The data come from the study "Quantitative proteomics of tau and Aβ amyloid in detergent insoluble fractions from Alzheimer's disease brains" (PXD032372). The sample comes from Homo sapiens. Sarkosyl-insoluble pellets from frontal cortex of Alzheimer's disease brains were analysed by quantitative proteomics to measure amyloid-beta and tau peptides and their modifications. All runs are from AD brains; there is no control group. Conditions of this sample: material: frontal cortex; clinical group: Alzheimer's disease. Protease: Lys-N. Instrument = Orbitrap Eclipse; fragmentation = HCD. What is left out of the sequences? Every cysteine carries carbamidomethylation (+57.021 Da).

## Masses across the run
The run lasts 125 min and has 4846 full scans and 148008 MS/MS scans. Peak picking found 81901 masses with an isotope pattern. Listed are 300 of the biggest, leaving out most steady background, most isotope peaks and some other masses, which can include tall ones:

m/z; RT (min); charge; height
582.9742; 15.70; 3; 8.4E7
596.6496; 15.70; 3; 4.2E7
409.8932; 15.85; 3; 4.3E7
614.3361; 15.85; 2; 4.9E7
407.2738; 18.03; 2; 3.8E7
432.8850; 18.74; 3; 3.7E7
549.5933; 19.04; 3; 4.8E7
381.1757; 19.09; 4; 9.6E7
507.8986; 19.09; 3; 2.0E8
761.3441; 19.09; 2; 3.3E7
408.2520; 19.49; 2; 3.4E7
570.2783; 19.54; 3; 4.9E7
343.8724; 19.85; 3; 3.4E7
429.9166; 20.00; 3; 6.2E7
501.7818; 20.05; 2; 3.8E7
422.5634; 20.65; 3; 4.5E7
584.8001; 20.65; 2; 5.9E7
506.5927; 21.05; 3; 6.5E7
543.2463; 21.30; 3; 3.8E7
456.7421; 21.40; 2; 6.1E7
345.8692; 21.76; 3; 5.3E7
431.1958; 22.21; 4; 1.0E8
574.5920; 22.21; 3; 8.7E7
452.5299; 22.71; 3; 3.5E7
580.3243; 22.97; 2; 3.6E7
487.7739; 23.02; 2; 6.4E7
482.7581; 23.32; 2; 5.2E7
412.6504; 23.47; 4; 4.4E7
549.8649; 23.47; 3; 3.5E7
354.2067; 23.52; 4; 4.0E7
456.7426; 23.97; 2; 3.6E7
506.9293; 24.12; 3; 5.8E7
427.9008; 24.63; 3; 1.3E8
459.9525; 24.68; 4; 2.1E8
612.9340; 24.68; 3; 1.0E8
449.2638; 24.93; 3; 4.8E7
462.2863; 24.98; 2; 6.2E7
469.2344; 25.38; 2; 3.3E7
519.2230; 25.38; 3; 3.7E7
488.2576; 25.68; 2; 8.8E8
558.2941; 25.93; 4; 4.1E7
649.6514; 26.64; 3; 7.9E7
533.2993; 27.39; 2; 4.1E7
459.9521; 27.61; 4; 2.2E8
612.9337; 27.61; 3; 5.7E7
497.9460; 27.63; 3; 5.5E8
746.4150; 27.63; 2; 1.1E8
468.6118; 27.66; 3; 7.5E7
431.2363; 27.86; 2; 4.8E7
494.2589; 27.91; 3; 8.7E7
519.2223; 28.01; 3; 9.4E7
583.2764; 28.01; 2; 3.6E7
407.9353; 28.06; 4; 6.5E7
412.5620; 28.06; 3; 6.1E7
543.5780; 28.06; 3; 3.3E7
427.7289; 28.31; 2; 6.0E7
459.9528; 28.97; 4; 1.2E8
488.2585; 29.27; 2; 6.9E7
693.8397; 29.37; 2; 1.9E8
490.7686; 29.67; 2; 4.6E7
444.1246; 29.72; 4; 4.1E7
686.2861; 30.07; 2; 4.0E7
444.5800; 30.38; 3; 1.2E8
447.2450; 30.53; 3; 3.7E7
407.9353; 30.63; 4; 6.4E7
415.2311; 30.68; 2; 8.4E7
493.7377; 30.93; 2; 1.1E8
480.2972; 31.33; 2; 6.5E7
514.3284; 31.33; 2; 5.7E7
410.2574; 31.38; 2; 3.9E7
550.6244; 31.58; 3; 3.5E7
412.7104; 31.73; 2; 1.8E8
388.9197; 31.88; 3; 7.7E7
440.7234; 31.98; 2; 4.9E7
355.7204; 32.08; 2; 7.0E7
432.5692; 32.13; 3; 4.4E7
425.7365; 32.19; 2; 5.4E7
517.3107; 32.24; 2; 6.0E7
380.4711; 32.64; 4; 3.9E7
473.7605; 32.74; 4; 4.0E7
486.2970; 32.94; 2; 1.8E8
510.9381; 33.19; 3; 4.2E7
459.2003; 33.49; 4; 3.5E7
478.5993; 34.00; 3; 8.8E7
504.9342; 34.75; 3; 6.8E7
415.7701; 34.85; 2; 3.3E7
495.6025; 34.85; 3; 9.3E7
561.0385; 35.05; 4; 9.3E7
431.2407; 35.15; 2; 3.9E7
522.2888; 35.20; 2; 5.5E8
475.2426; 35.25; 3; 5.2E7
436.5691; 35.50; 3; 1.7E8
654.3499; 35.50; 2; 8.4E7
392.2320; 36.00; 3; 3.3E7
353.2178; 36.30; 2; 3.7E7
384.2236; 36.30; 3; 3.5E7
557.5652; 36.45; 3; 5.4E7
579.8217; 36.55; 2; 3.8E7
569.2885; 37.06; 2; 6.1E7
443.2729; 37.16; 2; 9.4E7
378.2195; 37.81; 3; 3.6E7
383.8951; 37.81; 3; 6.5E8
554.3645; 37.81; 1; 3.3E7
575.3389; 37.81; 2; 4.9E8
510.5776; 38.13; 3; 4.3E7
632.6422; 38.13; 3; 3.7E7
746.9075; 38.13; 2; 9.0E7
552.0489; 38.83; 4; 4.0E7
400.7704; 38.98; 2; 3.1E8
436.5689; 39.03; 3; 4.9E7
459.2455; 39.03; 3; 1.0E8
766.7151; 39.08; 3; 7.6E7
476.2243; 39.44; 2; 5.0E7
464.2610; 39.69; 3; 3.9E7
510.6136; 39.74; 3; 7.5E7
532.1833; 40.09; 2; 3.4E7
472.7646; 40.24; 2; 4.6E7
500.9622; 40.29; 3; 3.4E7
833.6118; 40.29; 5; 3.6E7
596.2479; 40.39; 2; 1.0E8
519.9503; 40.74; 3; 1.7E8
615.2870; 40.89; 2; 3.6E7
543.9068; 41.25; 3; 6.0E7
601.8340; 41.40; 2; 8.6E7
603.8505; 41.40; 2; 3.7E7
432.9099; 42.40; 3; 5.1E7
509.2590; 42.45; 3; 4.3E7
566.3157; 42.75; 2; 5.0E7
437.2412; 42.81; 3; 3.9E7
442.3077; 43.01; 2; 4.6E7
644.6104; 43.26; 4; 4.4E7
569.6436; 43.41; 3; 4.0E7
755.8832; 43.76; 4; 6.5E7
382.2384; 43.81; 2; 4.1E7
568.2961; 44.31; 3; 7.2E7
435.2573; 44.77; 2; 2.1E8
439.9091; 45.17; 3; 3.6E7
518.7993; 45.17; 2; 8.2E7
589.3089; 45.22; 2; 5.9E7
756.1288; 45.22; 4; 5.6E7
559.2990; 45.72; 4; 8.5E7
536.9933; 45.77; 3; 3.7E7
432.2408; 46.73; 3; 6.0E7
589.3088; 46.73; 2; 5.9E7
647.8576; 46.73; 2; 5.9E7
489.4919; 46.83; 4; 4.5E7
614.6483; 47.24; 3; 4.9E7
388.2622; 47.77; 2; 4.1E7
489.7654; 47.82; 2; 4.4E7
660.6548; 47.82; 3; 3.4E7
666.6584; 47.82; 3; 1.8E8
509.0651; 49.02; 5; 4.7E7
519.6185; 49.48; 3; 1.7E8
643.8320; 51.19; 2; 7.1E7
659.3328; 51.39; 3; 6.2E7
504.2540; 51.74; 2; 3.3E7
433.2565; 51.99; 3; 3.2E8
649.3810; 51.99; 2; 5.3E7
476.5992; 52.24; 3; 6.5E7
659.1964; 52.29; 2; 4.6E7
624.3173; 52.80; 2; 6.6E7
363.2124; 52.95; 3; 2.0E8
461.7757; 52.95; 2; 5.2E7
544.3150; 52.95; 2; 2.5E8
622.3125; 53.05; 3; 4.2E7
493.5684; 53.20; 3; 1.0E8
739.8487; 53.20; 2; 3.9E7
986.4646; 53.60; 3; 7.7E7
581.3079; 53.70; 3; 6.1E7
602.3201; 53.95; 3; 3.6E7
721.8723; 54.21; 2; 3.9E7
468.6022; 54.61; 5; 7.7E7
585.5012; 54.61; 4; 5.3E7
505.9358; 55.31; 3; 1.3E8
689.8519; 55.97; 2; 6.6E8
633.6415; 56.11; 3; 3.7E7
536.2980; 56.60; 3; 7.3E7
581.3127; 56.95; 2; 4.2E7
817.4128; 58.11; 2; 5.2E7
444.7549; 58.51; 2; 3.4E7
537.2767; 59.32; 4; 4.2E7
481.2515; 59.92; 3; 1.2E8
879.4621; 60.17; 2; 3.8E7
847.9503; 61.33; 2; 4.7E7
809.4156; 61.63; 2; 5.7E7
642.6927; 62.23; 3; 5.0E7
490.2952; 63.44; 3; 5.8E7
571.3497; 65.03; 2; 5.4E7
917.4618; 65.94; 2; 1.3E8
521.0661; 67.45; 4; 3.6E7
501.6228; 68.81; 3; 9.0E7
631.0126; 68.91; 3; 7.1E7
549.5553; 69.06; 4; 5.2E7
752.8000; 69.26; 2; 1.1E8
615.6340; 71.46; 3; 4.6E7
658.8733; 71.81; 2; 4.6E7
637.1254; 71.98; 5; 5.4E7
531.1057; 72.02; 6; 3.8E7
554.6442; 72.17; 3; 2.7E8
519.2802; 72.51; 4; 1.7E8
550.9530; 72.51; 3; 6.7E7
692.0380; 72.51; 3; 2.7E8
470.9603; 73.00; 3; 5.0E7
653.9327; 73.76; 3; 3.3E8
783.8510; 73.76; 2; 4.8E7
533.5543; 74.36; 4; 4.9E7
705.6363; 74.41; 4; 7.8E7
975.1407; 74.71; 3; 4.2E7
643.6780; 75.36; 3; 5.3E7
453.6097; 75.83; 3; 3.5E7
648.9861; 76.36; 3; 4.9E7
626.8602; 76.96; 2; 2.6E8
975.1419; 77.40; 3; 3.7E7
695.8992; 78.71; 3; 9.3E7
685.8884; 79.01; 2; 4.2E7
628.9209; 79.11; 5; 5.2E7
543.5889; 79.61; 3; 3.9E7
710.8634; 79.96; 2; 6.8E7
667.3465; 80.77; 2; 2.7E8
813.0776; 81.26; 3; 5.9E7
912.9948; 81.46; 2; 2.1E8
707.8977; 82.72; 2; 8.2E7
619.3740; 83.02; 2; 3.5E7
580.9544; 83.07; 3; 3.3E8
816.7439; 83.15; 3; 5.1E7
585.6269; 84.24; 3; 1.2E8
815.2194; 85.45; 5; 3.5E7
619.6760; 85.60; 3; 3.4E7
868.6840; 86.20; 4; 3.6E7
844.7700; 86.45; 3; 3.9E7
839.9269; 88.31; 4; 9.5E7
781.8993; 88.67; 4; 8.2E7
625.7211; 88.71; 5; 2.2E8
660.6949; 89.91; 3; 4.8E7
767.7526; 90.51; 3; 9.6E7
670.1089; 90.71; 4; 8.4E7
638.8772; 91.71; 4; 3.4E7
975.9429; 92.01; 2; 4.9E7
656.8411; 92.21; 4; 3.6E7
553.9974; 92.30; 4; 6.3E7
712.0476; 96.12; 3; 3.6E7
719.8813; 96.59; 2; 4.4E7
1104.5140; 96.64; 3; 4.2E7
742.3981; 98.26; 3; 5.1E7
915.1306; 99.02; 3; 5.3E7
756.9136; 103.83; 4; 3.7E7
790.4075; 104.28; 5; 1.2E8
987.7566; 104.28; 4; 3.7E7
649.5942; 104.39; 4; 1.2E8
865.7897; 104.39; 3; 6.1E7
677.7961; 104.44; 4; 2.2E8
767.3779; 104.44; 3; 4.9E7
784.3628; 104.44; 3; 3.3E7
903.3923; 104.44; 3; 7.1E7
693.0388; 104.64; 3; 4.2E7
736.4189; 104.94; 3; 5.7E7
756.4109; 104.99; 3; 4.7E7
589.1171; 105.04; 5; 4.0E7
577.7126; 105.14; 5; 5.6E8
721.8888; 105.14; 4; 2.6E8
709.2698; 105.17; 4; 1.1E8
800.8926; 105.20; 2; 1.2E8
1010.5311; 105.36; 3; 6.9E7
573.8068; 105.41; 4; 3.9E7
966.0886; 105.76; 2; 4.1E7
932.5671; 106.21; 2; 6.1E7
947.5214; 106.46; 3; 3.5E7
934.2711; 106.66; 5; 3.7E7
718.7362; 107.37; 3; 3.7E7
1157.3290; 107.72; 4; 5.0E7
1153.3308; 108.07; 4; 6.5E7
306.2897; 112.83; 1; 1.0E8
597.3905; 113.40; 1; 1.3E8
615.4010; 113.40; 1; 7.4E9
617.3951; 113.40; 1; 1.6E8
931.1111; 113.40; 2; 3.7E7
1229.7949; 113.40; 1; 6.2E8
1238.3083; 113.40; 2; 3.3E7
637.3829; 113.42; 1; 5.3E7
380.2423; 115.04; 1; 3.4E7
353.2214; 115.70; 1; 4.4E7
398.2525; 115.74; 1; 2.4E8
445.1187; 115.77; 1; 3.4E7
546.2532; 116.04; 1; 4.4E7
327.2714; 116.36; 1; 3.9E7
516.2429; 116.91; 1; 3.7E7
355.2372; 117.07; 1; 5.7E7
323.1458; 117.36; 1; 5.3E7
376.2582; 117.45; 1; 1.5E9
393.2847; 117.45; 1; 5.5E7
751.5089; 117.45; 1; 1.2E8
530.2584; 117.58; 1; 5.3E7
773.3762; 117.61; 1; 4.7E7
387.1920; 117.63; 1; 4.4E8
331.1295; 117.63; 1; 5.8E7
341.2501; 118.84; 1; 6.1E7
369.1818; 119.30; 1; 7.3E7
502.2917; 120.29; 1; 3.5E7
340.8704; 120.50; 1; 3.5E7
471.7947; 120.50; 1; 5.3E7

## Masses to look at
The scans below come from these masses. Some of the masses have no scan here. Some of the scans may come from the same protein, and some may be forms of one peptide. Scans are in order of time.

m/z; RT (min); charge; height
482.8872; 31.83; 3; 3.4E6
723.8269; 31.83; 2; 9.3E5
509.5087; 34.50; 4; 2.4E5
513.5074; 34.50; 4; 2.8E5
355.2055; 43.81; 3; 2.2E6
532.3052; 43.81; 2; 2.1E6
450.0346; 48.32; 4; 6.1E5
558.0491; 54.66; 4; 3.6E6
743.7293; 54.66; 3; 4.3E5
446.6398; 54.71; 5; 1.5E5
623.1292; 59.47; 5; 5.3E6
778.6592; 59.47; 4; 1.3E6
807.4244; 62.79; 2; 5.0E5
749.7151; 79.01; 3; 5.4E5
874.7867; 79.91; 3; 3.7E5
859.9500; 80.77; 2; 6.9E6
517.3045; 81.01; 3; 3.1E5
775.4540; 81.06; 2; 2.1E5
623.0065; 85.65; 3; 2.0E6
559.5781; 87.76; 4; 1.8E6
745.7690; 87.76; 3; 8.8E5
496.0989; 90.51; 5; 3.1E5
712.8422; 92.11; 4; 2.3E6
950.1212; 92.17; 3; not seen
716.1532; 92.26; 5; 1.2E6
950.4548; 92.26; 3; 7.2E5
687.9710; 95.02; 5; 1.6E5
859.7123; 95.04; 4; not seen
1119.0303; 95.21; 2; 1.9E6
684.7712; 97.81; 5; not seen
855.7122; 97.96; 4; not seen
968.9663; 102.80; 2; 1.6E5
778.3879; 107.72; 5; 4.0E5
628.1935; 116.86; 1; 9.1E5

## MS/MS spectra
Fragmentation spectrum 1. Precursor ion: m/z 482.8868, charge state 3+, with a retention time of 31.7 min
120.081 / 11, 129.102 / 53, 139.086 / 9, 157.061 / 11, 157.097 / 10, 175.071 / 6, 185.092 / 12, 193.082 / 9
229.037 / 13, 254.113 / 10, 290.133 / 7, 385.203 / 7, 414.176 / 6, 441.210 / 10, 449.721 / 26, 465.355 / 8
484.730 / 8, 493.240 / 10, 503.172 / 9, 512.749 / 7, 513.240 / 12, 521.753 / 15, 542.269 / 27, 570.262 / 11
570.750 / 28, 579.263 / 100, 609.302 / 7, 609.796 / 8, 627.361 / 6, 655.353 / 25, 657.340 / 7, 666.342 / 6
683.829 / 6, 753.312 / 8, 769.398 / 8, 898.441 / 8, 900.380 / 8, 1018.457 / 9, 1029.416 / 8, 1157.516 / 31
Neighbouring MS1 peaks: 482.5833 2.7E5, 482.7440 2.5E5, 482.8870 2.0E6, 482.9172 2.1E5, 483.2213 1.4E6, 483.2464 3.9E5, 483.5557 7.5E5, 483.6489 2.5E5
Assigned peaks:
- 579.263: b10++
- 1157.516: b10+
- 570.750: b10-NH3++
- 542.269: b4+
- 449.721: b7++
- 655.353: b5+
- 521.753: b9++
- 185.092: internal PS
- 513.240: b9-NH3++
- 570.262: b10-H2O++
- 120.081: imm(F)
- 493.240: b8++
- 157.097: internal PS-CO
- 441.210: b7-NH3++
- 193.082: y2+
- 769.398: b6+
- 898.441: b7+
- 484.730: b8-NH3++
- 512.749: b9-H2O++
- 385.203: b6++
- 290.133: y3+
- 627.361: a5+
- 414.176: internal EFH
- 175.071: y2-H2O+
Hits:
#1 KEFHLNESGDPSS | almost certain, 99%

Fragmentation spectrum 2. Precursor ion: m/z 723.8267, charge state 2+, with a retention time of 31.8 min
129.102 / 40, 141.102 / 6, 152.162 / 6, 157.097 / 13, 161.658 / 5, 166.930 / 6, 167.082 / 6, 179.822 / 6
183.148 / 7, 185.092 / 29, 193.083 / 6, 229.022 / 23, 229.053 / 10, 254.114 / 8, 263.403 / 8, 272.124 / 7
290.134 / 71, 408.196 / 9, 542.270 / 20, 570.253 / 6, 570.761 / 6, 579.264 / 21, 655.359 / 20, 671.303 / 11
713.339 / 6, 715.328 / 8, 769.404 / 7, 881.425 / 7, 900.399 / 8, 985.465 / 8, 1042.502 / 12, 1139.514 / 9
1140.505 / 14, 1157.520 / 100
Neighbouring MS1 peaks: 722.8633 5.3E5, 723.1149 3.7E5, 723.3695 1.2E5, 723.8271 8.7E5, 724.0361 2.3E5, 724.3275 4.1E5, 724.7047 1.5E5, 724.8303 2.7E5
The same neutral mass as scan 1, at another charge and at about the same time. The peaks in common include scan 1's b4+, b5+, b6+, b10+, b10++, y2+ and y3+.
Assigned peaks:
- 1157.520: b10+
- 290.134: y3+
- 185.092: internal PS
- 579.264: b10++
- 655.359: b5+
- 542.270: b4+
- 1140.505: b10-NH3+
- 157.097: internal PS-CO
- 1042.502: b9+
- 671.303: b12++
- 1139.514: b10-H2O+
- 985.465: b8+
- 715.328: precursor-NH3++
- 769.404: b6+
- 881.425: b7-NH3+
- 272.124: y3-H2O+
- 570.761: b10-NH3++
- 193.083: y2+
- 570.253: b10-H2O++
- 167.082: internal PS-H2O
Hits:
#1 KEFHLNESGDPSS | almost certain, 99%

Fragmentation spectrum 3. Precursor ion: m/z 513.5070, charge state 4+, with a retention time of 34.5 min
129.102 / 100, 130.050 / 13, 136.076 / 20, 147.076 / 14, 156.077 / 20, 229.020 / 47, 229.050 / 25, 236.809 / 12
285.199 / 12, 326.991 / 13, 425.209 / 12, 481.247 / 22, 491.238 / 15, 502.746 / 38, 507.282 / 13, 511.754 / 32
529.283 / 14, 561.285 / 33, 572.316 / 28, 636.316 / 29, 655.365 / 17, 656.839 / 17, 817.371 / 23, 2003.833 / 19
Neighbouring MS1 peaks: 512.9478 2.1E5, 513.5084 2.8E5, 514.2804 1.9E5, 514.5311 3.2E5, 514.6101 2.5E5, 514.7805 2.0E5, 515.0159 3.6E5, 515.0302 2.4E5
Assigned peaks:
- 129.102: b2++
- 502.746: y8-H2O++
- 561.285: y9++
- 511.754: y8++
- 636.316: y5+
- 572.316: y5-CH4SO+
- 817.371: b7+
Hits:
#1 KKDDESNLVEEKSNM(+15.99)IR | highly likely, 90%

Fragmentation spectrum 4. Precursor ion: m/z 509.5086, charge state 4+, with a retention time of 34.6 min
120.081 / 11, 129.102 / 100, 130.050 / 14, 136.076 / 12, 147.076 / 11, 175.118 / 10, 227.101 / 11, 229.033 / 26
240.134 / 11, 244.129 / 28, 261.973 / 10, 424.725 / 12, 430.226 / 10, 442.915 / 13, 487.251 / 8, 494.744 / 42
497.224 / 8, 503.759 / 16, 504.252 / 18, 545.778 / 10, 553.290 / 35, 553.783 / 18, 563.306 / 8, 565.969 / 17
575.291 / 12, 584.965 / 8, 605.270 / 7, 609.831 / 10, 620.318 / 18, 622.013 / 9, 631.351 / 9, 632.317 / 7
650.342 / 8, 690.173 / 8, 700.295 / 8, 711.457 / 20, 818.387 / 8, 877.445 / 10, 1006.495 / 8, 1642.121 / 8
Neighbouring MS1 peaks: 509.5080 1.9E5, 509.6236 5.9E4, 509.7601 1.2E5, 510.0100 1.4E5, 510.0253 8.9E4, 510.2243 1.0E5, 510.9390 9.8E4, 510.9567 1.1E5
Against scan 3, this peptide measures about 15.99 Da lighter. The peaks in common include that scan's b2++. Shifted by that mass, divided by the ion's charge: that scan's y5+ to 620.318, y8++ to 503.759, y9++ to 553.290.
Assigned peaks:
- 129.102: b2++
- 494.744: y8-H2O++
- 553.290: y9++
- 244.129: b4++
- 620.318: y5+
- 503.759: y8++
- 175.118: y1+
- 877.445: y7+
- 430.226: y7-H2O++
- 609.831: y10++
- 487.251: b4+
- 1006.495: y8+
Hits:
#1 KKDDESNLVEEKSNMIR | almost certain, 99%

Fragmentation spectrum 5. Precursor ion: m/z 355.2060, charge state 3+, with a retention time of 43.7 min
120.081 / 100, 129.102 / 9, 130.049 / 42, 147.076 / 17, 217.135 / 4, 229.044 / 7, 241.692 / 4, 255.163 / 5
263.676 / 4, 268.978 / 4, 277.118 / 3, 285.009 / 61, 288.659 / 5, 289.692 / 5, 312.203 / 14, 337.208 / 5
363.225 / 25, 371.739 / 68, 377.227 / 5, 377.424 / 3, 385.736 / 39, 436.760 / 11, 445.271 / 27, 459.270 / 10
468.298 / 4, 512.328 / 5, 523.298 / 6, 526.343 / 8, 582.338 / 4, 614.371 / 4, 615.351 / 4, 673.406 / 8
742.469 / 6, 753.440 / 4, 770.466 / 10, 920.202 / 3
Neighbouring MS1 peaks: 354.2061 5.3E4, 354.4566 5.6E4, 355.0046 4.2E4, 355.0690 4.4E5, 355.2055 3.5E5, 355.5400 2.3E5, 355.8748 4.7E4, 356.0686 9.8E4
Assigned peaks:
- 120.081: imm(F)
- 130.049: y1-NH3+
- 385.736: b6++
- 147.076: y1+
- 312.203: b5++
- 459.270: b7++
- 770.466: b6+
- 526.343: b4+
- 742.469: a6+
- 255.163: b4-NH3++
- 377.227: b6-NH3++
- 753.440: b6-NH3+
- 263.676: b4++
- 277.118: y2-NH3+
Hits:
#1 KLRQPFFQ | almost certain, 99%

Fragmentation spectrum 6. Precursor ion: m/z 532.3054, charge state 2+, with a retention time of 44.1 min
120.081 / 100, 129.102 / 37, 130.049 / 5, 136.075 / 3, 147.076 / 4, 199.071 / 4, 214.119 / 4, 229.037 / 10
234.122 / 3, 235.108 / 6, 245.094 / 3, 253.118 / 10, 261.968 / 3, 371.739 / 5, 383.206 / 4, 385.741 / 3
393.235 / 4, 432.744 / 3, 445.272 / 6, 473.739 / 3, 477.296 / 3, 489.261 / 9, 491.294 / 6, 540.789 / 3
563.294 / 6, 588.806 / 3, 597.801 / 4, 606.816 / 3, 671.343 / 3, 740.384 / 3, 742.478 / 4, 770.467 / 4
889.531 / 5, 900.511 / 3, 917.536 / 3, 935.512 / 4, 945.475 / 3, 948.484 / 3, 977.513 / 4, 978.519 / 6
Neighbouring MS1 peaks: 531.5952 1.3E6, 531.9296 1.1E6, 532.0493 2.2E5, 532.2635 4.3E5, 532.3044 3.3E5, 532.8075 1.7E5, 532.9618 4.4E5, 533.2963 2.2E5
Same neutral mass as scan 5, in a different charge state and at about the same time. Shared peaks include that scan's b6+, b6++ and y1+.
Assigned peaks:
- 120.081: imm(F)
- 130.049: y1-NH3+
- 147.076: y1+
- 935.512: y7+
- 770.467: b6+
- 900.511: b7-NH3+
- 917.536: b7+
- 385.741: b6++
Hits:
#1 KLRQPFFQ | highly likely, 85%
#2 another sequence or form | less likely, 15%

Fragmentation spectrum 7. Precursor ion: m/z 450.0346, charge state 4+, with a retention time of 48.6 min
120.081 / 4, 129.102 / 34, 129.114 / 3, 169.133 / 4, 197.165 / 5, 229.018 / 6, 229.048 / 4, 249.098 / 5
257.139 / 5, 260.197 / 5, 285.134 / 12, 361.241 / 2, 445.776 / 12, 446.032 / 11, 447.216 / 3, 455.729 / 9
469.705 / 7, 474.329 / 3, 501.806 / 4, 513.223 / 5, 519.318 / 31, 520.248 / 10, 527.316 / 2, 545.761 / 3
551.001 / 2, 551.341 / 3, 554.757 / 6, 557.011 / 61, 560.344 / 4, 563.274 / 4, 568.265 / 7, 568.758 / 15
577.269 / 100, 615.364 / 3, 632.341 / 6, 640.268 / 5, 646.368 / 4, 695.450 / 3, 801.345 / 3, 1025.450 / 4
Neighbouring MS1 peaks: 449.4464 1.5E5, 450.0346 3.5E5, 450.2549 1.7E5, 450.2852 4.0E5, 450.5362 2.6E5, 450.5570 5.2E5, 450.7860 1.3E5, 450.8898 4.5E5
Assigned peaks:
- 557.011: y15+++
- 519.318: y14+++
- 445.776: precursor-NH3++++
- 501.806: y9++
- 551.341: y10++
- 615.364: y11++
- 129.114: imm(R)
Hits:
#1 KLGLRQVTGVTRVTIR | highly likely, 90%

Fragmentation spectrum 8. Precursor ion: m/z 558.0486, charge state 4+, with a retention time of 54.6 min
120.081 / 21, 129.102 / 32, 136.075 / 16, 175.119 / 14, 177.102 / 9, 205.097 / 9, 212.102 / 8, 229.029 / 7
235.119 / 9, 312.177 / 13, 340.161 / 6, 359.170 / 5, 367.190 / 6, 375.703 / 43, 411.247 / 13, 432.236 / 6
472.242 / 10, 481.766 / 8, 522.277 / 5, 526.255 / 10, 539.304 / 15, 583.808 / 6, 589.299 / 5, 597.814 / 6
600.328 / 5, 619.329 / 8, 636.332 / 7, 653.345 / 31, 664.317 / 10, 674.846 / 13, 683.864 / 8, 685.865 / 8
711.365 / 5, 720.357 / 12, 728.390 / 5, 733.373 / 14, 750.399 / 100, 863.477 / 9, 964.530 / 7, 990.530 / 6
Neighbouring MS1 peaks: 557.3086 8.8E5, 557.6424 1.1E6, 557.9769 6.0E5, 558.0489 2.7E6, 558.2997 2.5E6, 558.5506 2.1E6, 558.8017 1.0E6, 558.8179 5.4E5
Assigned peaks:
- 750.399: y6+
- 375.703: y6++
- 653.345: y5+
- 120.081: imm(F)
- 136.075: imm(Y)
- 539.304: y4+
- 733.373: y6-NH3+
- 175.119: y1+
- 312.177: y2+
- 674.846: b12-H2O++
- 411.247: y3+
- 472.242: b4+
- 177.102: internal GF-CO
- 205.097: internal GF
- 863.477: y7+
- 212.102: internal PN
- 683.864: b12++
- 964.530: y8+
- 340.161: internal PNQ
- 367.190: y6-NH3++
- 990.530: b8+
- 597.814: b10++
- 600.328: b5+
- 522.277: y4-NH3+
- 711.365: b6-NH3+
- 728.390: b6+
- 589.299: b10-NH3++
Hits:
#1 KDIDKQYVGFATLPNQVHR | almost certain, 99%

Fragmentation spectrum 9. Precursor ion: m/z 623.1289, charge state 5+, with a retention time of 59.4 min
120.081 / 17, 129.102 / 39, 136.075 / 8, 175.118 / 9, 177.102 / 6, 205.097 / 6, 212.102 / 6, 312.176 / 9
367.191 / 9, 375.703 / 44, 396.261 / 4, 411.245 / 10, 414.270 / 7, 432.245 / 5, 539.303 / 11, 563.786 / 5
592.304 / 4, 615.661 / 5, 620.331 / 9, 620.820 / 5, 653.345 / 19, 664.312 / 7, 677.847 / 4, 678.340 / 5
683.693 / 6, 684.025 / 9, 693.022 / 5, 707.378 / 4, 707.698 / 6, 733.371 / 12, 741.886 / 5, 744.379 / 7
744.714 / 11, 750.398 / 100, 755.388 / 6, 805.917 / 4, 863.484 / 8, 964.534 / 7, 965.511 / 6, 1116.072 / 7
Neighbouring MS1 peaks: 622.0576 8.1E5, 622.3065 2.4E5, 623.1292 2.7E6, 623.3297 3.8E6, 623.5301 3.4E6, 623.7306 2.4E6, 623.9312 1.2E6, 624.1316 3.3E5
Assigned peaks:
- 750.398: y6+
- 375.703: y6++
- 653.345: y5+
- 120.081: imm(F)
- 733.371: y6-NH3+
- 539.303: y4+
- 411.245: y3+
- 312.176: y2+
- 175.118: y1+
- 367.191: y6-NH3++
- 620.331: b11++
- 136.075: imm(Y)
- 863.484: y7+
- 964.534: y8+
- 414.270: b4+
- 1116.072: b20-H2O++
- 755.388: b7+
- 177.102: internal GF-CO
- 212.102: internal PN
- 205.097: internal GF
- 432.245: y7++
- 693.022: b18+++
- 563.786: b10++
- 741.886: b13++
- 677.847: b12++
- 805.917: b14++
- 396.261: b4-H2O+
Hits:
#1 KLATPEDKQDIDKQYVGFATLPNQVHR | almost certain, 99%

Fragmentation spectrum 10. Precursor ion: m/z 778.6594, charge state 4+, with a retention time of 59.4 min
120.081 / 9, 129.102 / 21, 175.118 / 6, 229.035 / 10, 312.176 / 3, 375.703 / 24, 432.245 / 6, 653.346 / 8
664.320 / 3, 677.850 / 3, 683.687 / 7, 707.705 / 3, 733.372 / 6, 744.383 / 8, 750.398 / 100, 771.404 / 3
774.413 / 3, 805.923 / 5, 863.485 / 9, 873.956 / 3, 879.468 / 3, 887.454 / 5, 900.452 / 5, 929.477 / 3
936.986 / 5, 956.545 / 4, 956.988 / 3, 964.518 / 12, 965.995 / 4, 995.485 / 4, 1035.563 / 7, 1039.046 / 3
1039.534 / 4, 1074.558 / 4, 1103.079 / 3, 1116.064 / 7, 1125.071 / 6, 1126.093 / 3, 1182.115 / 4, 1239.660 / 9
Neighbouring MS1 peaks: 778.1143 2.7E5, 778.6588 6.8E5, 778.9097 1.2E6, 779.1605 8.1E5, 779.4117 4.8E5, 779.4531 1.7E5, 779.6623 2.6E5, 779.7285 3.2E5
Same neutral mass as scan 9, at another charge and at about the same time. The peaks in common include scan 9's y1+, y2+, y5+, y6+, y6++, y7+, y7++ and y8+.
Assigned peaks:
- 750.398: y6+
- 375.703: y6++
- 964.518: y8+
- 863.485: y7+
- 1239.660: b11+
- 120.081: imm(F)
- 653.346: y5+
- 1116.064: b20-H2O++
- 1035.563: y9+
- 1125.071: b20++
- 733.372: y6-NH3+
- 175.118: y1+
- 432.245: y7++
- 936.986: b16++
- 887.454: b15++
- 805.923: b14++
- 1074.558: b19++
- 1039.046: b18++
- 312.176: y2+
- 879.468: y15++
- 677.850: b12++
- 956.988: b17-NH3++
- 774.413: precursor-NH3++++
Hits:
#1 KLATPEDKQDIDKQYVGFATLPNQVHR | highly likely, 90%

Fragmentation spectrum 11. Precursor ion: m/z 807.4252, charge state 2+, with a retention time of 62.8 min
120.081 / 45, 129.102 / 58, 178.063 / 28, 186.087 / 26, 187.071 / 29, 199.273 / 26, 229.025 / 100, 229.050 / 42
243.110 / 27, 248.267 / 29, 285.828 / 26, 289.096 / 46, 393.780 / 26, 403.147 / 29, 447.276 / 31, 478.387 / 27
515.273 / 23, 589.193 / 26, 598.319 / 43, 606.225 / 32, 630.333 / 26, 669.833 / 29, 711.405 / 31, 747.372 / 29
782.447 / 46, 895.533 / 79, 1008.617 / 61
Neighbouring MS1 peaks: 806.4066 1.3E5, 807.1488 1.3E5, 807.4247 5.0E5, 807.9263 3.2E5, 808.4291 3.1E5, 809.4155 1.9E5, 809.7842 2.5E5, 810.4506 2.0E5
Assigned peaks:
- 895.533: b8+
- 1008.617: b9+
- 782.447: b7+
- 598.319: b5+
- 606.225: y5+
- 711.405: b6+
- 187.071: y2-NH3+
- 186.087: y2-H2O+
- 589.193: y5-NH3+
Hits:
#1 KQLNNLALLCQNQG | highly likely, 90%

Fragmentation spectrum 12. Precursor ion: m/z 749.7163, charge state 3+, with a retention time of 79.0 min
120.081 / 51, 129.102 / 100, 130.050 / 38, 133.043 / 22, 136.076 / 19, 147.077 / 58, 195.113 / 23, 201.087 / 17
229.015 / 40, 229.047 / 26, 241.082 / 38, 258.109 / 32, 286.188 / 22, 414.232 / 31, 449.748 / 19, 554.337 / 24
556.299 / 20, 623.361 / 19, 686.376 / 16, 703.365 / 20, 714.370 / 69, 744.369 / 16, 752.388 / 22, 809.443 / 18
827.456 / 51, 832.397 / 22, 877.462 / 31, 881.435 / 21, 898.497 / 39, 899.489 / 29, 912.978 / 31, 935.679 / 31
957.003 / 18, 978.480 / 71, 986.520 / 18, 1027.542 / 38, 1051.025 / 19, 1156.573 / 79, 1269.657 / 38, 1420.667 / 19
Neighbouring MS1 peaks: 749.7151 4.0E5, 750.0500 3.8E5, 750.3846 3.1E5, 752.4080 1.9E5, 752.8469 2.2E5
Assigned peaks:
- 1156.573: b10+
- 978.480: y8+
- 714.370: b6+
- 147.077: y1+
- 827.456: b7+
- 120.081: imm(F)
- 898.497: b8+
- 1027.542: b9+
- 1269.657: b11+
- 130.050: y1-NH3+
- 258.109: y2-H2O+
- 877.462: b15++
- 414.232: b7++
- 912.978: b16++
- 554.337: b5+
- 752.388: b13++
- 133.043: imm(C(cam))
- 881.435: y7+
- 703.365: internal PHIHAF
- 556.299: internal PHIHA
- 449.748: b8++
- 1051.025: b18++
- 1420.667: y12+
- 986.520: b17++
- 809.443: b7-H2O+
- 201.087: internal AE
- 686.376: a6+
- 744.369: y6+
Hits:
#1 RLVNACLAEELPHIHAFEQ | almost certain, 99%

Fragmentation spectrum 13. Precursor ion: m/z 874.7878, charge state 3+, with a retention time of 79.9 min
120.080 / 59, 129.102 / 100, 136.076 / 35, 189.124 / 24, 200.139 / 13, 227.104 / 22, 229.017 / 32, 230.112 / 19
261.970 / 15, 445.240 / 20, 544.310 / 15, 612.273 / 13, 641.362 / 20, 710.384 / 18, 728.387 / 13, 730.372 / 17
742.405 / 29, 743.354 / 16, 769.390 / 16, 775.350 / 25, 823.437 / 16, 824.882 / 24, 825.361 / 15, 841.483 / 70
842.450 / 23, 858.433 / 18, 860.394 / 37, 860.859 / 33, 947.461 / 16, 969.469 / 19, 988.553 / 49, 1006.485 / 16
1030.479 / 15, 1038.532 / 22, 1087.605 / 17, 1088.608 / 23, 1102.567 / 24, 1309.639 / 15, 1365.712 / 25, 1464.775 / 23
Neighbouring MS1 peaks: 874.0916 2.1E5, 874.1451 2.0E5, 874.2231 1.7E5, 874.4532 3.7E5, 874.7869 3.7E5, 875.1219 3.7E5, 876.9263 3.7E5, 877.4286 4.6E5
Assigned peaks:
- 841.483: b9+
- 120.080: imm(F)
- 988.553: b10+
- 136.076: imm(Y)
- 1365.712: b13+
- 189.124: y2+
- 1102.567: b21++
- 1464.775: b14+
- 1088.608: b11+ M+1
- 1038.532: b20++
- 445.240: b5+
- 641.362: b7+
- 230.112: internal QT
- 710.384: b8-H2O+
- 1087.605: b11+
- 544.310: b11++
- 200.139: b2+
- 728.387: b8+
Hits:
#1 KATGSPVSIFVYDVKPGAEEQTQVA isolated at M+1 | almost certain, 98%

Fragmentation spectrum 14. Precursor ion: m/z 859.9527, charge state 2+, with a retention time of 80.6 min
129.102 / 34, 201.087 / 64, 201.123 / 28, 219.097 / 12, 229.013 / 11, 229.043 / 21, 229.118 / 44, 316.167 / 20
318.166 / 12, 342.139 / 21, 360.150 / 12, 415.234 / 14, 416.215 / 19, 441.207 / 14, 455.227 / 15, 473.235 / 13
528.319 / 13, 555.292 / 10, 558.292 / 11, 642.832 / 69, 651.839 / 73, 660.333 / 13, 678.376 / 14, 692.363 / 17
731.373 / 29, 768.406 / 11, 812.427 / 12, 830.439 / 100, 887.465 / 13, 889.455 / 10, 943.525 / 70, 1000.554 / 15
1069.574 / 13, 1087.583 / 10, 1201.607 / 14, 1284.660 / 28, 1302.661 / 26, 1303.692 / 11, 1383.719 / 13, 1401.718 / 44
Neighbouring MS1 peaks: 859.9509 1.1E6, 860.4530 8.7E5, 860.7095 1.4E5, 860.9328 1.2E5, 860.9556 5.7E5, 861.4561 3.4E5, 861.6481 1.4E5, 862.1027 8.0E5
Assigned peaks:
- 830.439: b8+
- 651.839: b13++
- 943.525: b9+
- 642.832: b13-H2O++
- 201.087: y2-H2O+
- 229.118: internal VE
- 1401.718: b14+
- 731.373: b7+
- 1284.660: b13-H2O+
- 201.123: internal TV
- 1302.661: b13+
- 316.167: internal APF
- 416.215: b4+
- 692.363: b14-H2O++
- 1000.554: b10+
- 415.234: internal PFAV
- 1201.607: b12+
- 528.319: internal PFAVI
- 1069.574: b11-H2O+
- 660.333: b6+
- 1383.719: b14-H2O+
- 360.150: internal GSNT
- 318.166: y3+
- 219.097: y2+
- 812.427: b8-H2O+
- 1303.692: y13+
- 889.455: y9+
- 1087.583: b11+
Hits:
#1 KESAPFAVIGSNTVVEA | almost certain, 99%

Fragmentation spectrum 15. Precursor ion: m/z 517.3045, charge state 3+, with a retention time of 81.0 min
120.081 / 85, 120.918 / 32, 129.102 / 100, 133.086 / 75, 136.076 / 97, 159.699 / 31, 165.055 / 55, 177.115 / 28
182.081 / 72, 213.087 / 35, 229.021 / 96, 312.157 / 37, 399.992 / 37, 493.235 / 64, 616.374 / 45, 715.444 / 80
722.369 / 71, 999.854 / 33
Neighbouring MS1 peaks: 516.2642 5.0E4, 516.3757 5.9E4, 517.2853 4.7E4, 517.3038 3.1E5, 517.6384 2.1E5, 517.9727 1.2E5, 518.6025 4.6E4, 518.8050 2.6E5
Assigned peaks:
- 136.076: imm(Y)
- 120.081: imm(F)
- 715.444: b6+
- 182.081: y1+
- 722.369: y6+
- 493.235: y4+
- 616.374: b5+
- 213.087: internal PD
Hits:
#1 KNILFVITKPDVY | highly likely, 90%

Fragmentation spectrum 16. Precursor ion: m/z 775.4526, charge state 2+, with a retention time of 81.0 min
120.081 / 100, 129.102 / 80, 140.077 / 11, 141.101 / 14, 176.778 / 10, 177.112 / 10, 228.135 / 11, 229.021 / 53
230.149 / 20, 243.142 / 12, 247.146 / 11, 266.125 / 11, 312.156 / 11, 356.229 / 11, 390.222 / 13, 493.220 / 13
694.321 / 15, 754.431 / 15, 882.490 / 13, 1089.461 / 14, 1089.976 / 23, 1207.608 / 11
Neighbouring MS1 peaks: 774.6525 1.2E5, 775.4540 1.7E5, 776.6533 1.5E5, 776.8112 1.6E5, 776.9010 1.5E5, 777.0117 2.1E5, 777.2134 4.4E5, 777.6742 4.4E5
Assigned peaks:
- 120.081: imm(F)
- 493.220: y4+
- 243.142: b2+
- 356.229: b3+
- 312.156: internal PDV
Hits:
#1 KNILFVITKPDVY | highly likely, 90%

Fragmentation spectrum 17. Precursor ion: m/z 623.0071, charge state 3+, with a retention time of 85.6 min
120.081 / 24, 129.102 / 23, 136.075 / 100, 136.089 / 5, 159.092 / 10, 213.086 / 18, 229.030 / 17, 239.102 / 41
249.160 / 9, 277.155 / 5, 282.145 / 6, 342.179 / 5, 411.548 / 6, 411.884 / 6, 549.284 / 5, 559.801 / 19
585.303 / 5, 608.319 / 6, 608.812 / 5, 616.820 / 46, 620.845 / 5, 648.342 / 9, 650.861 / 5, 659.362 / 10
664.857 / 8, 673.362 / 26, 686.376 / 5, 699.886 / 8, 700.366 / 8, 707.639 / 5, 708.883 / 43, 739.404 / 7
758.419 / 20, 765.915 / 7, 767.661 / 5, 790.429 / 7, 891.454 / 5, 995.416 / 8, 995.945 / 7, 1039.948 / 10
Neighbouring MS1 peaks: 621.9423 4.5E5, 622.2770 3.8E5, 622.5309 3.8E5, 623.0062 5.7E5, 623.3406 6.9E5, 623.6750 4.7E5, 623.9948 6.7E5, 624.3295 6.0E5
Assigned peaks:
- 136.075: imm(Y)
- 616.820: b12++
- 708.883: b14++
- 239.102: y2+
- 673.362: b13++
- 758.419: b15++
- 559.801: b11++
- 249.160: internal LY-CO
- 648.342: b6+
- 699.886: b14-H2O++
- 700.366: b14-NH3++
- 664.857: b13-NH3++
- 790.429: b8+
- 608.319: b12-NH3++
- 549.284: b5+
- 342.179: internal LNN
- 891.454: b9+
- 277.155: internal LY
Hits:
#1 KDHPAVAATLNNLAVLYG | almost certain, 99%

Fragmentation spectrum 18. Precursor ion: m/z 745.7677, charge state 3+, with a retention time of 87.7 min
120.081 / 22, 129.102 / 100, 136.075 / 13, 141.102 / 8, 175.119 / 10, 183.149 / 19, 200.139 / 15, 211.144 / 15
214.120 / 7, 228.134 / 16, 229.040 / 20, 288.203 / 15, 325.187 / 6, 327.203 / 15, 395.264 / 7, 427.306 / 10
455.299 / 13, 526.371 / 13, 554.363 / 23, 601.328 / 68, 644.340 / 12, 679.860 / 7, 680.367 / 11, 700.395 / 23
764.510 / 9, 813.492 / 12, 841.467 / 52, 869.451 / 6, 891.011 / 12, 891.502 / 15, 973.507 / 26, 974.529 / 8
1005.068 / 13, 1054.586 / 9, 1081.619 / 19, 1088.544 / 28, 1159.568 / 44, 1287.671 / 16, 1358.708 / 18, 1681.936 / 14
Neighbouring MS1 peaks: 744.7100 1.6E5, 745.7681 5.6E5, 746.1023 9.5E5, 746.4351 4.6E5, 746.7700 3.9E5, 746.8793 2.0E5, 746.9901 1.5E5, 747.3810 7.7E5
Assigned peaks:
- 601.328: y5+
- 841.467: y15++
- 1159.568: y10+
- 1088.544: y9+
- 973.507: y8+
- 554.363: b5+
- 700.395: y6+
- 1358.708: y12+
- 1287.671: y11+
- 228.134: internal NI
- 200.139: internal AK
- 288.203: y2+
- 211.144: b2-NH3+
- 327.203: internal VNI
- 1681.936: y15+
- 526.371: a5+
- 455.299: b4+
- 813.492: y7+
- 891.011: y16++
- 644.340: y11++
- 680.367: y12++ M+1
- 427.306: a4+
- 175.119: y1+
- 764.510: b7+
- 395.264: internal PLIA
- 679.860: y12++
- 214.120: internal VN
- 325.187: b3-NH3+
Hits:
#1 KVNIVPLIAKADCLVPSEIR | almost certain, 99%

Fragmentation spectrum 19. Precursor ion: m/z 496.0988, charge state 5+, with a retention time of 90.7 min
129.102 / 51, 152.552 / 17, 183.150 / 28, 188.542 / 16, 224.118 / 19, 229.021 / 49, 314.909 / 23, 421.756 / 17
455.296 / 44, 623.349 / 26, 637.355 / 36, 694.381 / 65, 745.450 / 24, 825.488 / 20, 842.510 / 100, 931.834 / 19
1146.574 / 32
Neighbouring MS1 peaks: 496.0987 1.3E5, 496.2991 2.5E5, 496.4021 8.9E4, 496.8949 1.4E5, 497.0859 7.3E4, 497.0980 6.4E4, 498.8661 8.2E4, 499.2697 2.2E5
Assigned peaks:
- 842.510: y7+
- 455.296: b4+
- 745.450: y6+
- 825.488: y7-NH3+
- 421.756: y7++
Hits:
#1 KVNIVPLIAKADCLVPSEIRKL | about even, 60%
#2 another sequence or form | about even, 40%

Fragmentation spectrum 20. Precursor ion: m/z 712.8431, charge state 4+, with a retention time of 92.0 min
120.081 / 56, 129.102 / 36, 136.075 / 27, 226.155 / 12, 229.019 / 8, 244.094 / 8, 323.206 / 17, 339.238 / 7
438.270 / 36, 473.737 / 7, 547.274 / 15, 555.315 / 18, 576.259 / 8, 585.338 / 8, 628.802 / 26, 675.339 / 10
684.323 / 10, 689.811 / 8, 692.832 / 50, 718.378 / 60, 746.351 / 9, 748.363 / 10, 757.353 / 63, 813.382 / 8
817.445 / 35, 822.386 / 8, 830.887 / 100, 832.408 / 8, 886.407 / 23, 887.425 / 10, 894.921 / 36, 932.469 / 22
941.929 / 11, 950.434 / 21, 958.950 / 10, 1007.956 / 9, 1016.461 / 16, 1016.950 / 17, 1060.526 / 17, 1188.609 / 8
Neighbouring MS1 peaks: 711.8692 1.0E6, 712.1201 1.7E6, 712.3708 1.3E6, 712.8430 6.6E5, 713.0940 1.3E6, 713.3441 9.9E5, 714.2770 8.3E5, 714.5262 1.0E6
Assigned peaks:
- 830.887: y13++
- 757.353: y12++
- 718.378: b6+
- 120.081: imm(F)
- 692.832: y11++
- 894.921: y14++
- 817.445: b7+
- 136.075: imm(Y)
- 628.802: y10++
- 886.407: y14-NH3++
- 932.469: b8+
- 950.434: y15-NH3++
- 555.315: b5+
- 1060.526: b9+
- 1016.461: y16++
- 547.274: y9++
- 226.155: b2+
- 675.339: y6+
- 958.950: y15++
- 684.323: y11-NH3++
- 1007.956: y16-NH3++
- 822.386: y13-NH3++
- 244.094: internal DQ
- 339.238: b3+
- 473.737: y8++
Hits:
#1 KPITDYVDQQFEQYFRDESGLNR | almost certain, 99%

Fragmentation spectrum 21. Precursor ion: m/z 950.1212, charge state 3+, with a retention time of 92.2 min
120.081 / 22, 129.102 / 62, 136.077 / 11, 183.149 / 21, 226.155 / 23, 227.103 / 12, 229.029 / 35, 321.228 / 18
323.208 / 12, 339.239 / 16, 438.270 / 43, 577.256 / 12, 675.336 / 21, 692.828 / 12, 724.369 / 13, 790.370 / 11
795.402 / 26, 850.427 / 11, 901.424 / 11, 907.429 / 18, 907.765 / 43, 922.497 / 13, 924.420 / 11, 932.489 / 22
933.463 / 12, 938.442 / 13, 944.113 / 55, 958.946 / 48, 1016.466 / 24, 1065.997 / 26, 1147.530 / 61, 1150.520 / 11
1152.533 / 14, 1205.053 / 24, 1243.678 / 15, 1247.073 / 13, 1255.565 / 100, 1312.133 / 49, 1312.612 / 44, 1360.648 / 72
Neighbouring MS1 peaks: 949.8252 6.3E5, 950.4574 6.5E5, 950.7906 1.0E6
The same neutral mass as scan 20, at another charge and at about the same time. Recurring here: that scan's b2+, b3+, b8+, y6+, y11++, y15++ and y16++.
Assigned peaks:
- 1255.565: y20++
- 1360.648: y22++
- 1147.530: y18++
- 944.113: precursor-H2O+++
- 958.946: y15++
- 907.765: y22+++ M+1
- 1065.997: y17++
- 1205.053: y19++
- 1016.466: y16++
- 226.155: b2+
- 932.489: b8+
- 120.081: imm(F)
- 675.336: y6+
- 907.429: y22+++
- 321.228: b3-H2O+
- 339.239: b3+
- 1247.073: y20-NH3++
- 692.828: y11++
- 136.077: imm(Y)
- 790.370: y7+
Hits:
#1 KPITDYVDQQFEQYFRDESGLNR | almost certain, 99%

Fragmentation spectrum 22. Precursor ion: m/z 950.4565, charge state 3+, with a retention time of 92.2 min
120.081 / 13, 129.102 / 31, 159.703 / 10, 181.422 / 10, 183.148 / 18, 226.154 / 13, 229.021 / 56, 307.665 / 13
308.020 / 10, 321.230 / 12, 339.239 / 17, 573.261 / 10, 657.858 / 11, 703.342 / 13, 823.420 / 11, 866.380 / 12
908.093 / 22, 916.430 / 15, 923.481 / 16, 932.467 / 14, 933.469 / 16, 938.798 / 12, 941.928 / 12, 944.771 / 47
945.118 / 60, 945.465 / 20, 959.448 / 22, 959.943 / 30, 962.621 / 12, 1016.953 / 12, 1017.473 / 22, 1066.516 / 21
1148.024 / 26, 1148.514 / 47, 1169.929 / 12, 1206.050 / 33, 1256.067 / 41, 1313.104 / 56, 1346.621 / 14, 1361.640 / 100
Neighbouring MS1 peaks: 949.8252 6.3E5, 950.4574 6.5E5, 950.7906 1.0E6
Assigned peaks:
- 944.771: precursor-NH3+++
- 1256.067: y20++
- 959.943: y15++ M+1
- 1148.024: y18++
- 959.448: y15++
- 339.239: b3+
- 933.469: b8+ M+1
- 932.467: b8+
- 226.154: b2+
- 120.081: imm(F)
- 321.230: b3-H2O+
- 1016.953: y16++
Hits:
#1 KPITDYVDQQFEQYFRDESGLN(+0.98)R | less likely, 20%
#2 KPITDYVDQQFEQ(+0.98)YFRDESGLNR | less likely, 15%
#3 KPITDYVDQ(+0.98)QFEQYFRDESGLNR | less likely, 10%
#4 KPITDYVDQQ(+0.98)FEQYFRDESGLNR | less likely, 10%
#5 another sequence or form | about even, 45%
The peaks do not settle the modification site.

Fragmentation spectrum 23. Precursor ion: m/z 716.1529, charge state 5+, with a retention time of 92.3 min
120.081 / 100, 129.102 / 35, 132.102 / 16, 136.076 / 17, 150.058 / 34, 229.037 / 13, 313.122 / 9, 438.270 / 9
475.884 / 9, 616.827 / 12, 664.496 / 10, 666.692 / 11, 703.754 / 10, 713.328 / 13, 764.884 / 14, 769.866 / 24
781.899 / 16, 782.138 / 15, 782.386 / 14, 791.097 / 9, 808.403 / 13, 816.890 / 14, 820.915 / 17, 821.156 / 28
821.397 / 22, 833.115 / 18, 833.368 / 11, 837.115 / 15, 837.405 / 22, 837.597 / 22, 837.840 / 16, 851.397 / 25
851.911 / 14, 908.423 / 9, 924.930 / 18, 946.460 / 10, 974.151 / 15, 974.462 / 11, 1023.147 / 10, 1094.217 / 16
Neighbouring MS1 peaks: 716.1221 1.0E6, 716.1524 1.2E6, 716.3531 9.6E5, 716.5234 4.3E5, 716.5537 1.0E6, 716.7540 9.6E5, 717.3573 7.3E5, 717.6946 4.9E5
Assigned peaks:
- 120.081: imm(F)
- 150.058: y1+
- 851.397: b13++
- 769.866: b12++
- 924.930: b14++
- 136.076: imm(Y)
- 1094.217: b28+++
- 764.884: y14++
- 808.403: y15++
- 713.328: b11++
- 475.884: b11+++
Hits:
#1 KNIQDNRVHCCLYFISPFGHGLRPVDVGFM | highly likely, 90%

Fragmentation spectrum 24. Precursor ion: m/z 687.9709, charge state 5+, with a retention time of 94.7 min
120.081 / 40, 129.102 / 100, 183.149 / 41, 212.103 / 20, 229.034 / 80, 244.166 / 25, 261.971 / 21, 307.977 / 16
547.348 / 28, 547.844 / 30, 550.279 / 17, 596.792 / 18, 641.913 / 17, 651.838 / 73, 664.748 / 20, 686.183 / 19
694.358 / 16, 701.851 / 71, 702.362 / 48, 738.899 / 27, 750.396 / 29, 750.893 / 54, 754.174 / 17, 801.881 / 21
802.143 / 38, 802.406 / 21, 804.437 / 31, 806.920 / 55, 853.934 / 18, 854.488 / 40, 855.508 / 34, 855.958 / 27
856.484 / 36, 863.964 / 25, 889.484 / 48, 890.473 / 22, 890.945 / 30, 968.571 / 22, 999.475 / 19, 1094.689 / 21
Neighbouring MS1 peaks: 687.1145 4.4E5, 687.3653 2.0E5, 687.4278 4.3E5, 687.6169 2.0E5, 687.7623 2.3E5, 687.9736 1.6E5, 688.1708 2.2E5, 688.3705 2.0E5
Assigned peaks:
- 651.838: y11++
- 701.851: b12++
- 806.920: b14++
- 750.893: y13++
- 702.362: y12++
- 855.958: y15++
Hits:
#1 KLTQDSRM(+15.99)ESPIPILPLPTPDAETEKLIRM | about even, 60%
#2 another sequence or form | about even, 40%

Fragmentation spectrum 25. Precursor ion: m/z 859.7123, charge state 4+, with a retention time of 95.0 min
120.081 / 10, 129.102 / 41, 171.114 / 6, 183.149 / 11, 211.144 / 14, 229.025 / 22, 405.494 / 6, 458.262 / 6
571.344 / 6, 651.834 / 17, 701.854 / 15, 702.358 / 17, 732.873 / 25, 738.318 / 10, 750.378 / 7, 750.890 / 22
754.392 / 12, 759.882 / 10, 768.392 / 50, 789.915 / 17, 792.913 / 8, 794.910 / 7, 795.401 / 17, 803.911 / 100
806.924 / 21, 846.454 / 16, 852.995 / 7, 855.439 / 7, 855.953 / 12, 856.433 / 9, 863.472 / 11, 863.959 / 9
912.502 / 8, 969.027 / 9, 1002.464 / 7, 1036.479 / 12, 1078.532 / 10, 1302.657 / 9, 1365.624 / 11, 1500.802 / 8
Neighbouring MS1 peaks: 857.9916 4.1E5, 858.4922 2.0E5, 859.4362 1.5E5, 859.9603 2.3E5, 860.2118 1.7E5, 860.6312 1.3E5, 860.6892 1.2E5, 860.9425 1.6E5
Assigned peaks:
- 750.890: y13++
- 806.924: b14++
- 702.358: y12++
- 651.834: y11++
- 701.854: b12++
- 855.953: y15++
- 863.472: b15++
- 969.027: y17++
- 1302.657: y11+
- 1500.802: y13+
- 912.502: y16++
- 750.378: b13++
- 855.439: precursor-NH3++++
Hits:
#1 KLTQDSRM(+15.99)ESPIPILPLPTPDAETEKLIRM | about even, 60%
#2 another sequence or form | about even, 40%

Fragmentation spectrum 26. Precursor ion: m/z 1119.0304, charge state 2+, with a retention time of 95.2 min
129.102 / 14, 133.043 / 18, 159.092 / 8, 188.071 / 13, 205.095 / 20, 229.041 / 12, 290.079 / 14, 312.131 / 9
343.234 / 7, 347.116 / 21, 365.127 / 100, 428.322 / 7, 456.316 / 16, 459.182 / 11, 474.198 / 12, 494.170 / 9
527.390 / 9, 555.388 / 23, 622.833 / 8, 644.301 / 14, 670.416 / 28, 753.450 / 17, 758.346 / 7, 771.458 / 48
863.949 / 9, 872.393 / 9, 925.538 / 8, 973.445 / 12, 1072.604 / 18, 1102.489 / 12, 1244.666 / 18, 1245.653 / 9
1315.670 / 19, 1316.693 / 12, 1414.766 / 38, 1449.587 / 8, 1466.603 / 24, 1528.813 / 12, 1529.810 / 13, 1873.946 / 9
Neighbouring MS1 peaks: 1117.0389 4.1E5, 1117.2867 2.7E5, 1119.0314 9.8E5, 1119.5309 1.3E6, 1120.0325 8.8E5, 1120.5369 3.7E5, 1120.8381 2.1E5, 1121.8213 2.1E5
Assigned peaks:
- 365.127: y2+
- 771.458: b7+
- 1414.766: b14+
- 670.416: b6+
- 1466.603: y13+
- 555.388: b5+
- 347.116: y2-H2O+
- 205.095: y1+
- 1315.670: b13+
- 133.043: imm(C(cam))
- 1244.666: b12+
- 1072.604: b10+
- 753.450: b7-H2O+
- 456.316: b4+
- 290.079: internal EC
- 1529.810: b15+ M+1
- 474.198: internal PGFGD
- 1528.813: b15+
- 459.182: internal NNTE
- 494.170: y3+
- 527.390: a5+
- 863.949: b17-NH3++
- 159.092: imm(W)
- 925.538: b9+
- 1449.587: y13-NH3+
- 622.833: b12++
- 343.234: b3+
- 428.322: a4+
Hits:
#1 KLTIVDTPGFGDAVNNTECW | almost certain, 99%

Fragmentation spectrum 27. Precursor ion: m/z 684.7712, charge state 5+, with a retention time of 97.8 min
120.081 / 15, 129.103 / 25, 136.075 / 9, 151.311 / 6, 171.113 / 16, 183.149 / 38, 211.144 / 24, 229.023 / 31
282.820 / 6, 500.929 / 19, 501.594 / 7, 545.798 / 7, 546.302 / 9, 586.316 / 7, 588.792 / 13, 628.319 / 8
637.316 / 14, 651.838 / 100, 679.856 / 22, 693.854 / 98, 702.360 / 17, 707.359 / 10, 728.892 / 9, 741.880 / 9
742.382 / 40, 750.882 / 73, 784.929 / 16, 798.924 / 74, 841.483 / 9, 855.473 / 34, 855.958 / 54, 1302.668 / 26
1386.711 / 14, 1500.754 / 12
Assigned peaks:
- 651.838: y11++
- 693.854: b12++
- 798.924: b14++
- 750.882: y13++
- 855.958: y15++
- 742.382: b13++
- 183.149: internal PI-CO
- 855.473: b15++
- 1302.668: y11+
- 211.144: internal PI
- 500.929: y13+++
- 702.360: y12++
- 1386.711: b12+
- 637.316: b11++
- 588.792: b10++
- 1500.754: y13+
- 741.880: y13-H2O++
- 586.316: b5+
- 545.798: y9++
Hits:
#1 KLTQDSRMESPIPILPLPTPDAETEKLIRM | highly likely, 90%

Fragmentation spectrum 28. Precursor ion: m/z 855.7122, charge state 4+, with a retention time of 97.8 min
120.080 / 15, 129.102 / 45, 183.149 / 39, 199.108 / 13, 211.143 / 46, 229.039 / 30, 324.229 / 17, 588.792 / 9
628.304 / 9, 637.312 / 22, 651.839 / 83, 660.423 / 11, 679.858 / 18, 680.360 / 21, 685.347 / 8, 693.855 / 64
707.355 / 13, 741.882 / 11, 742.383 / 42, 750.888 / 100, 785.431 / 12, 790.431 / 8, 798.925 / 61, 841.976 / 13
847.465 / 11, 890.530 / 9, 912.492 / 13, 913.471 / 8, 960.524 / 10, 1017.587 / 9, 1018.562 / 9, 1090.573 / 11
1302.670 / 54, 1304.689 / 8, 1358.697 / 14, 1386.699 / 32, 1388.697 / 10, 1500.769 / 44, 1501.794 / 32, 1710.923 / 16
The same neutral mass as scan 27, in a different charge state and at about the same time. Recurring here: scan 27's b12+, b12++, b13++, b14++, y11+, y11++, y13+ and y13++.
Assigned peaks:
- 750.888: y13++
- 651.839: y11++
- 693.855: b12++
- 798.925: b14++
- 1302.670: y11+
- 211.143: internal PI
- 1500.769: y13+
- 742.383: b13++
- 183.149: internal PI-CO
- 1386.699: b12+
- 637.312: b11++
- 324.229: internal IPI
- 1710.923: y15+
- 199.108: internal PT
- 912.492: y16++
- 741.882: y13-H2O++
- 660.423: y5+
- 960.524: b17++
- 628.304: b11-H2O++
- 588.792: b10++
- 685.347: b12-NH3++
Hits:
#1 KLTQDSRMESPIPILPLPTPDAETEKLIRM | highly likely, 90%

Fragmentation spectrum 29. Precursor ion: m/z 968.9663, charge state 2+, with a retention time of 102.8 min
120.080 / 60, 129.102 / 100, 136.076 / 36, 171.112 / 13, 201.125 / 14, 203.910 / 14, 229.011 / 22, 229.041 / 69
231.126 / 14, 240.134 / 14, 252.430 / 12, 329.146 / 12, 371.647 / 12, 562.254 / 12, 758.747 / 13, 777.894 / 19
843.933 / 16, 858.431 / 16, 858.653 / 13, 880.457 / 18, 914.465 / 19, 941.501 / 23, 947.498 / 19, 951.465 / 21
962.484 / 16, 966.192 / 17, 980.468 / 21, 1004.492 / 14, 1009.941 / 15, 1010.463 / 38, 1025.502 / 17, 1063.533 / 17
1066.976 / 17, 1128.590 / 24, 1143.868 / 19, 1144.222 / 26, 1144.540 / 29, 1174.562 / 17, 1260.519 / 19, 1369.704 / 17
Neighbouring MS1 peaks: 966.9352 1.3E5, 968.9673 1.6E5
Assigned peaks: nothing assigned
Hits: no reliable match

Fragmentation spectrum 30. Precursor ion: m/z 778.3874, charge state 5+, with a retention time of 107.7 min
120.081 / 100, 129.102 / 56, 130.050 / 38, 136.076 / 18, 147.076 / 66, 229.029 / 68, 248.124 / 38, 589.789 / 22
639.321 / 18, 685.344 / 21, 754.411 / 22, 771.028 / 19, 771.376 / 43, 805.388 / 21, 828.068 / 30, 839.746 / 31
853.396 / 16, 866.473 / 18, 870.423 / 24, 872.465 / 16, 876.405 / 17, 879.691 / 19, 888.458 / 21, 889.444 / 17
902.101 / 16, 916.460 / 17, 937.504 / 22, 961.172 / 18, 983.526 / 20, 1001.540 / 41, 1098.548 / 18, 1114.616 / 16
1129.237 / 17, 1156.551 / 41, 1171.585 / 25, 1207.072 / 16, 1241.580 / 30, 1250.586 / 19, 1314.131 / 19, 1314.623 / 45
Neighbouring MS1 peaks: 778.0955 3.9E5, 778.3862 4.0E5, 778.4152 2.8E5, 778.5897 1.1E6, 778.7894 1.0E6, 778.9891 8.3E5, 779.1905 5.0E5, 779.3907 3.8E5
Assigned peaks:
- 120.081: imm(F)
- 147.076: y1+
- 1314.623: b22++ M+1
- 1001.540: y8+
- 248.124: y2+
- 130.050: y1-NH3+
- 1241.580: b21-NH3++
- 1171.585: b29+++
- 589.789: b10++
- 888.458: y7+
- 983.526: y8-H2O+
- 771.028: b19+++
- 1314.131: b22++
- 1098.548: b18++
- 639.321: b11++
- 876.405: b22+++
- 1114.616: y9+
Hits:
#1 KLDSRAEACFVNCVERFIDTSQFILNRLEQTQ | highly likely, 90%

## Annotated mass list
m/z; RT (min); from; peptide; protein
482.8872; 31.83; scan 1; KEFHLNESGDPSS; SET (or a close relative)
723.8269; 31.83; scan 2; KEFHLNESGDPSS; SET (or a close relative)
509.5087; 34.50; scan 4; KKDDESNLVEEKSNMIR; KLC1
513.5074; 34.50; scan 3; KKDDESNLVEEKSNM(+15.99)IR; KLC1
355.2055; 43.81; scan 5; KLRQPFFQ; SET (or a close relative)
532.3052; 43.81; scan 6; KLRQPFFQ; SET (or a close relative)
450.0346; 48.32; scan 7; KLGLRQVTGVTRVTIR; NACA
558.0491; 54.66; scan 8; KDIDKQYVGFATLPNQVHR; a variant or close relative of SEPTIN5
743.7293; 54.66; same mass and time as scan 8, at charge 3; KDIDKQYVGFATLPNQVHR; a variant or close relative of SEPTIN5
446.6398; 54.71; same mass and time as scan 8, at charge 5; KDIDKQYVGFATLPNQVHR; a variant or close relative of SEPTIN5
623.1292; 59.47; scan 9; KLATPEDKQDIDKQYVGFATLPNQVHR; SEPTIN5
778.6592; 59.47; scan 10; KLATPEDKQDIDKQYVGFATLPNQVHR; SEPTIN5
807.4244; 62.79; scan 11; KQLNNLALLCQNQG; KLC1 (or a close relative)
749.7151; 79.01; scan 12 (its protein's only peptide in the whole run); RLVNACLAEELPHIHAFEQ; BOLA2 (rests on one peptide)
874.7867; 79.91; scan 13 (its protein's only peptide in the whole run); KATGSPVSIFVYDVKPGAEEQTQVA isolated at M+1; SCYL1 (rests on one peptide)
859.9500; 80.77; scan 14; KESAPFAVIGSNTVVEA; SEPTIN5
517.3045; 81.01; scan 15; KNILFVITKPDVY; NACA (or a close relative)
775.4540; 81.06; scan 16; KNILFVITKPDVY; NACA (or a close relative)
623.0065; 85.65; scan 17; KDHPAVAATLNNLAVLYG; KLC1 (or a close relative)
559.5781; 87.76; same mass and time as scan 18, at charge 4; KVNIVPLIAKADCLVPSEIR; SEPTIN5
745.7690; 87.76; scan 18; KVNIVPLIAKADCLVPSEIR; SEPTIN5
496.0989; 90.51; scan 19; KVNIVPLIAKADCLVPSEIRKL (uncertain); SEPTIN5, if the peptide is right
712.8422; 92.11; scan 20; KPITDYVDQQFEQYFRDESGLNR; SEPTIN5
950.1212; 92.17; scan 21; KPITDYVDQQFEQYFRDESGLNR; SEPTIN5
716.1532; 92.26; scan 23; KNIQDNRVHCCLYFISPFGHGLRPVDVGFM; SEPTIN5
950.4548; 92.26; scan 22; KPITDYVDQQFEQYFRDESGLN(+0.98)R (only a guess); SEPTIN5, if the peptide is right
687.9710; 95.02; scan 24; KLTQDSRM(+15.99)ESPIPILPLPTPDAETEKLIRM (uncertain); SEPTIN5, if the peptide is right
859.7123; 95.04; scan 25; KLTQDSRM(+15.99)ESPIPILPLPTPDAETEKLIRM (uncertain); SEPTIN5, if the peptide is right
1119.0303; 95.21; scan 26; KLTIVDTPGFGDAVNNTECW; SEPTIN5
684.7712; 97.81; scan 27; KLTQDSRMESPIPILPLPTPDAETEKLIRM; SEPTIN5
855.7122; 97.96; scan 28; KLTQDSRMESPIPILPLPTPDAETEKLIRM; SEPTIN5
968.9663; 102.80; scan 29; unknown; -
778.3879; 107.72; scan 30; KLDSRAEACFVNCVERFIDTSQFILNRLEQTQ; TIMM8A
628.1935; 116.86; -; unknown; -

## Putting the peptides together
- Scans 1, 2, 5 and 6: 2 peptides of Protein SET (SET, Q01105). These scans cover residues 75-82 and 154-166 of its 290 residues. Each could also come from a close relative.
- Scans 3, 4, 11 and 17: 3 peptides of Kinesin light chain 1 (KLC1, Q07866). These scans cover residues 57-73, 291-308 and 340-353 of its 573 residues. 2 of the peptides could also come from a close relative.
- Scans 7, 15 and 16: 2 peptides of Nascent polypeptide-associated complex subunit alpha (NACA, Q13765). These scans cover residues 82-97 and 100-112 of its 215 residues. 1 of the peptides could also come from a close relative.
- Scans 8, 9, 10, 14, 18, 20, 21, 23, 26, 27 and 28: 8 peptides of Septin-5 (SEPTIN5, Q99719) or of its close relatives. Scans 19, 22, 24 and 25 may belong here too.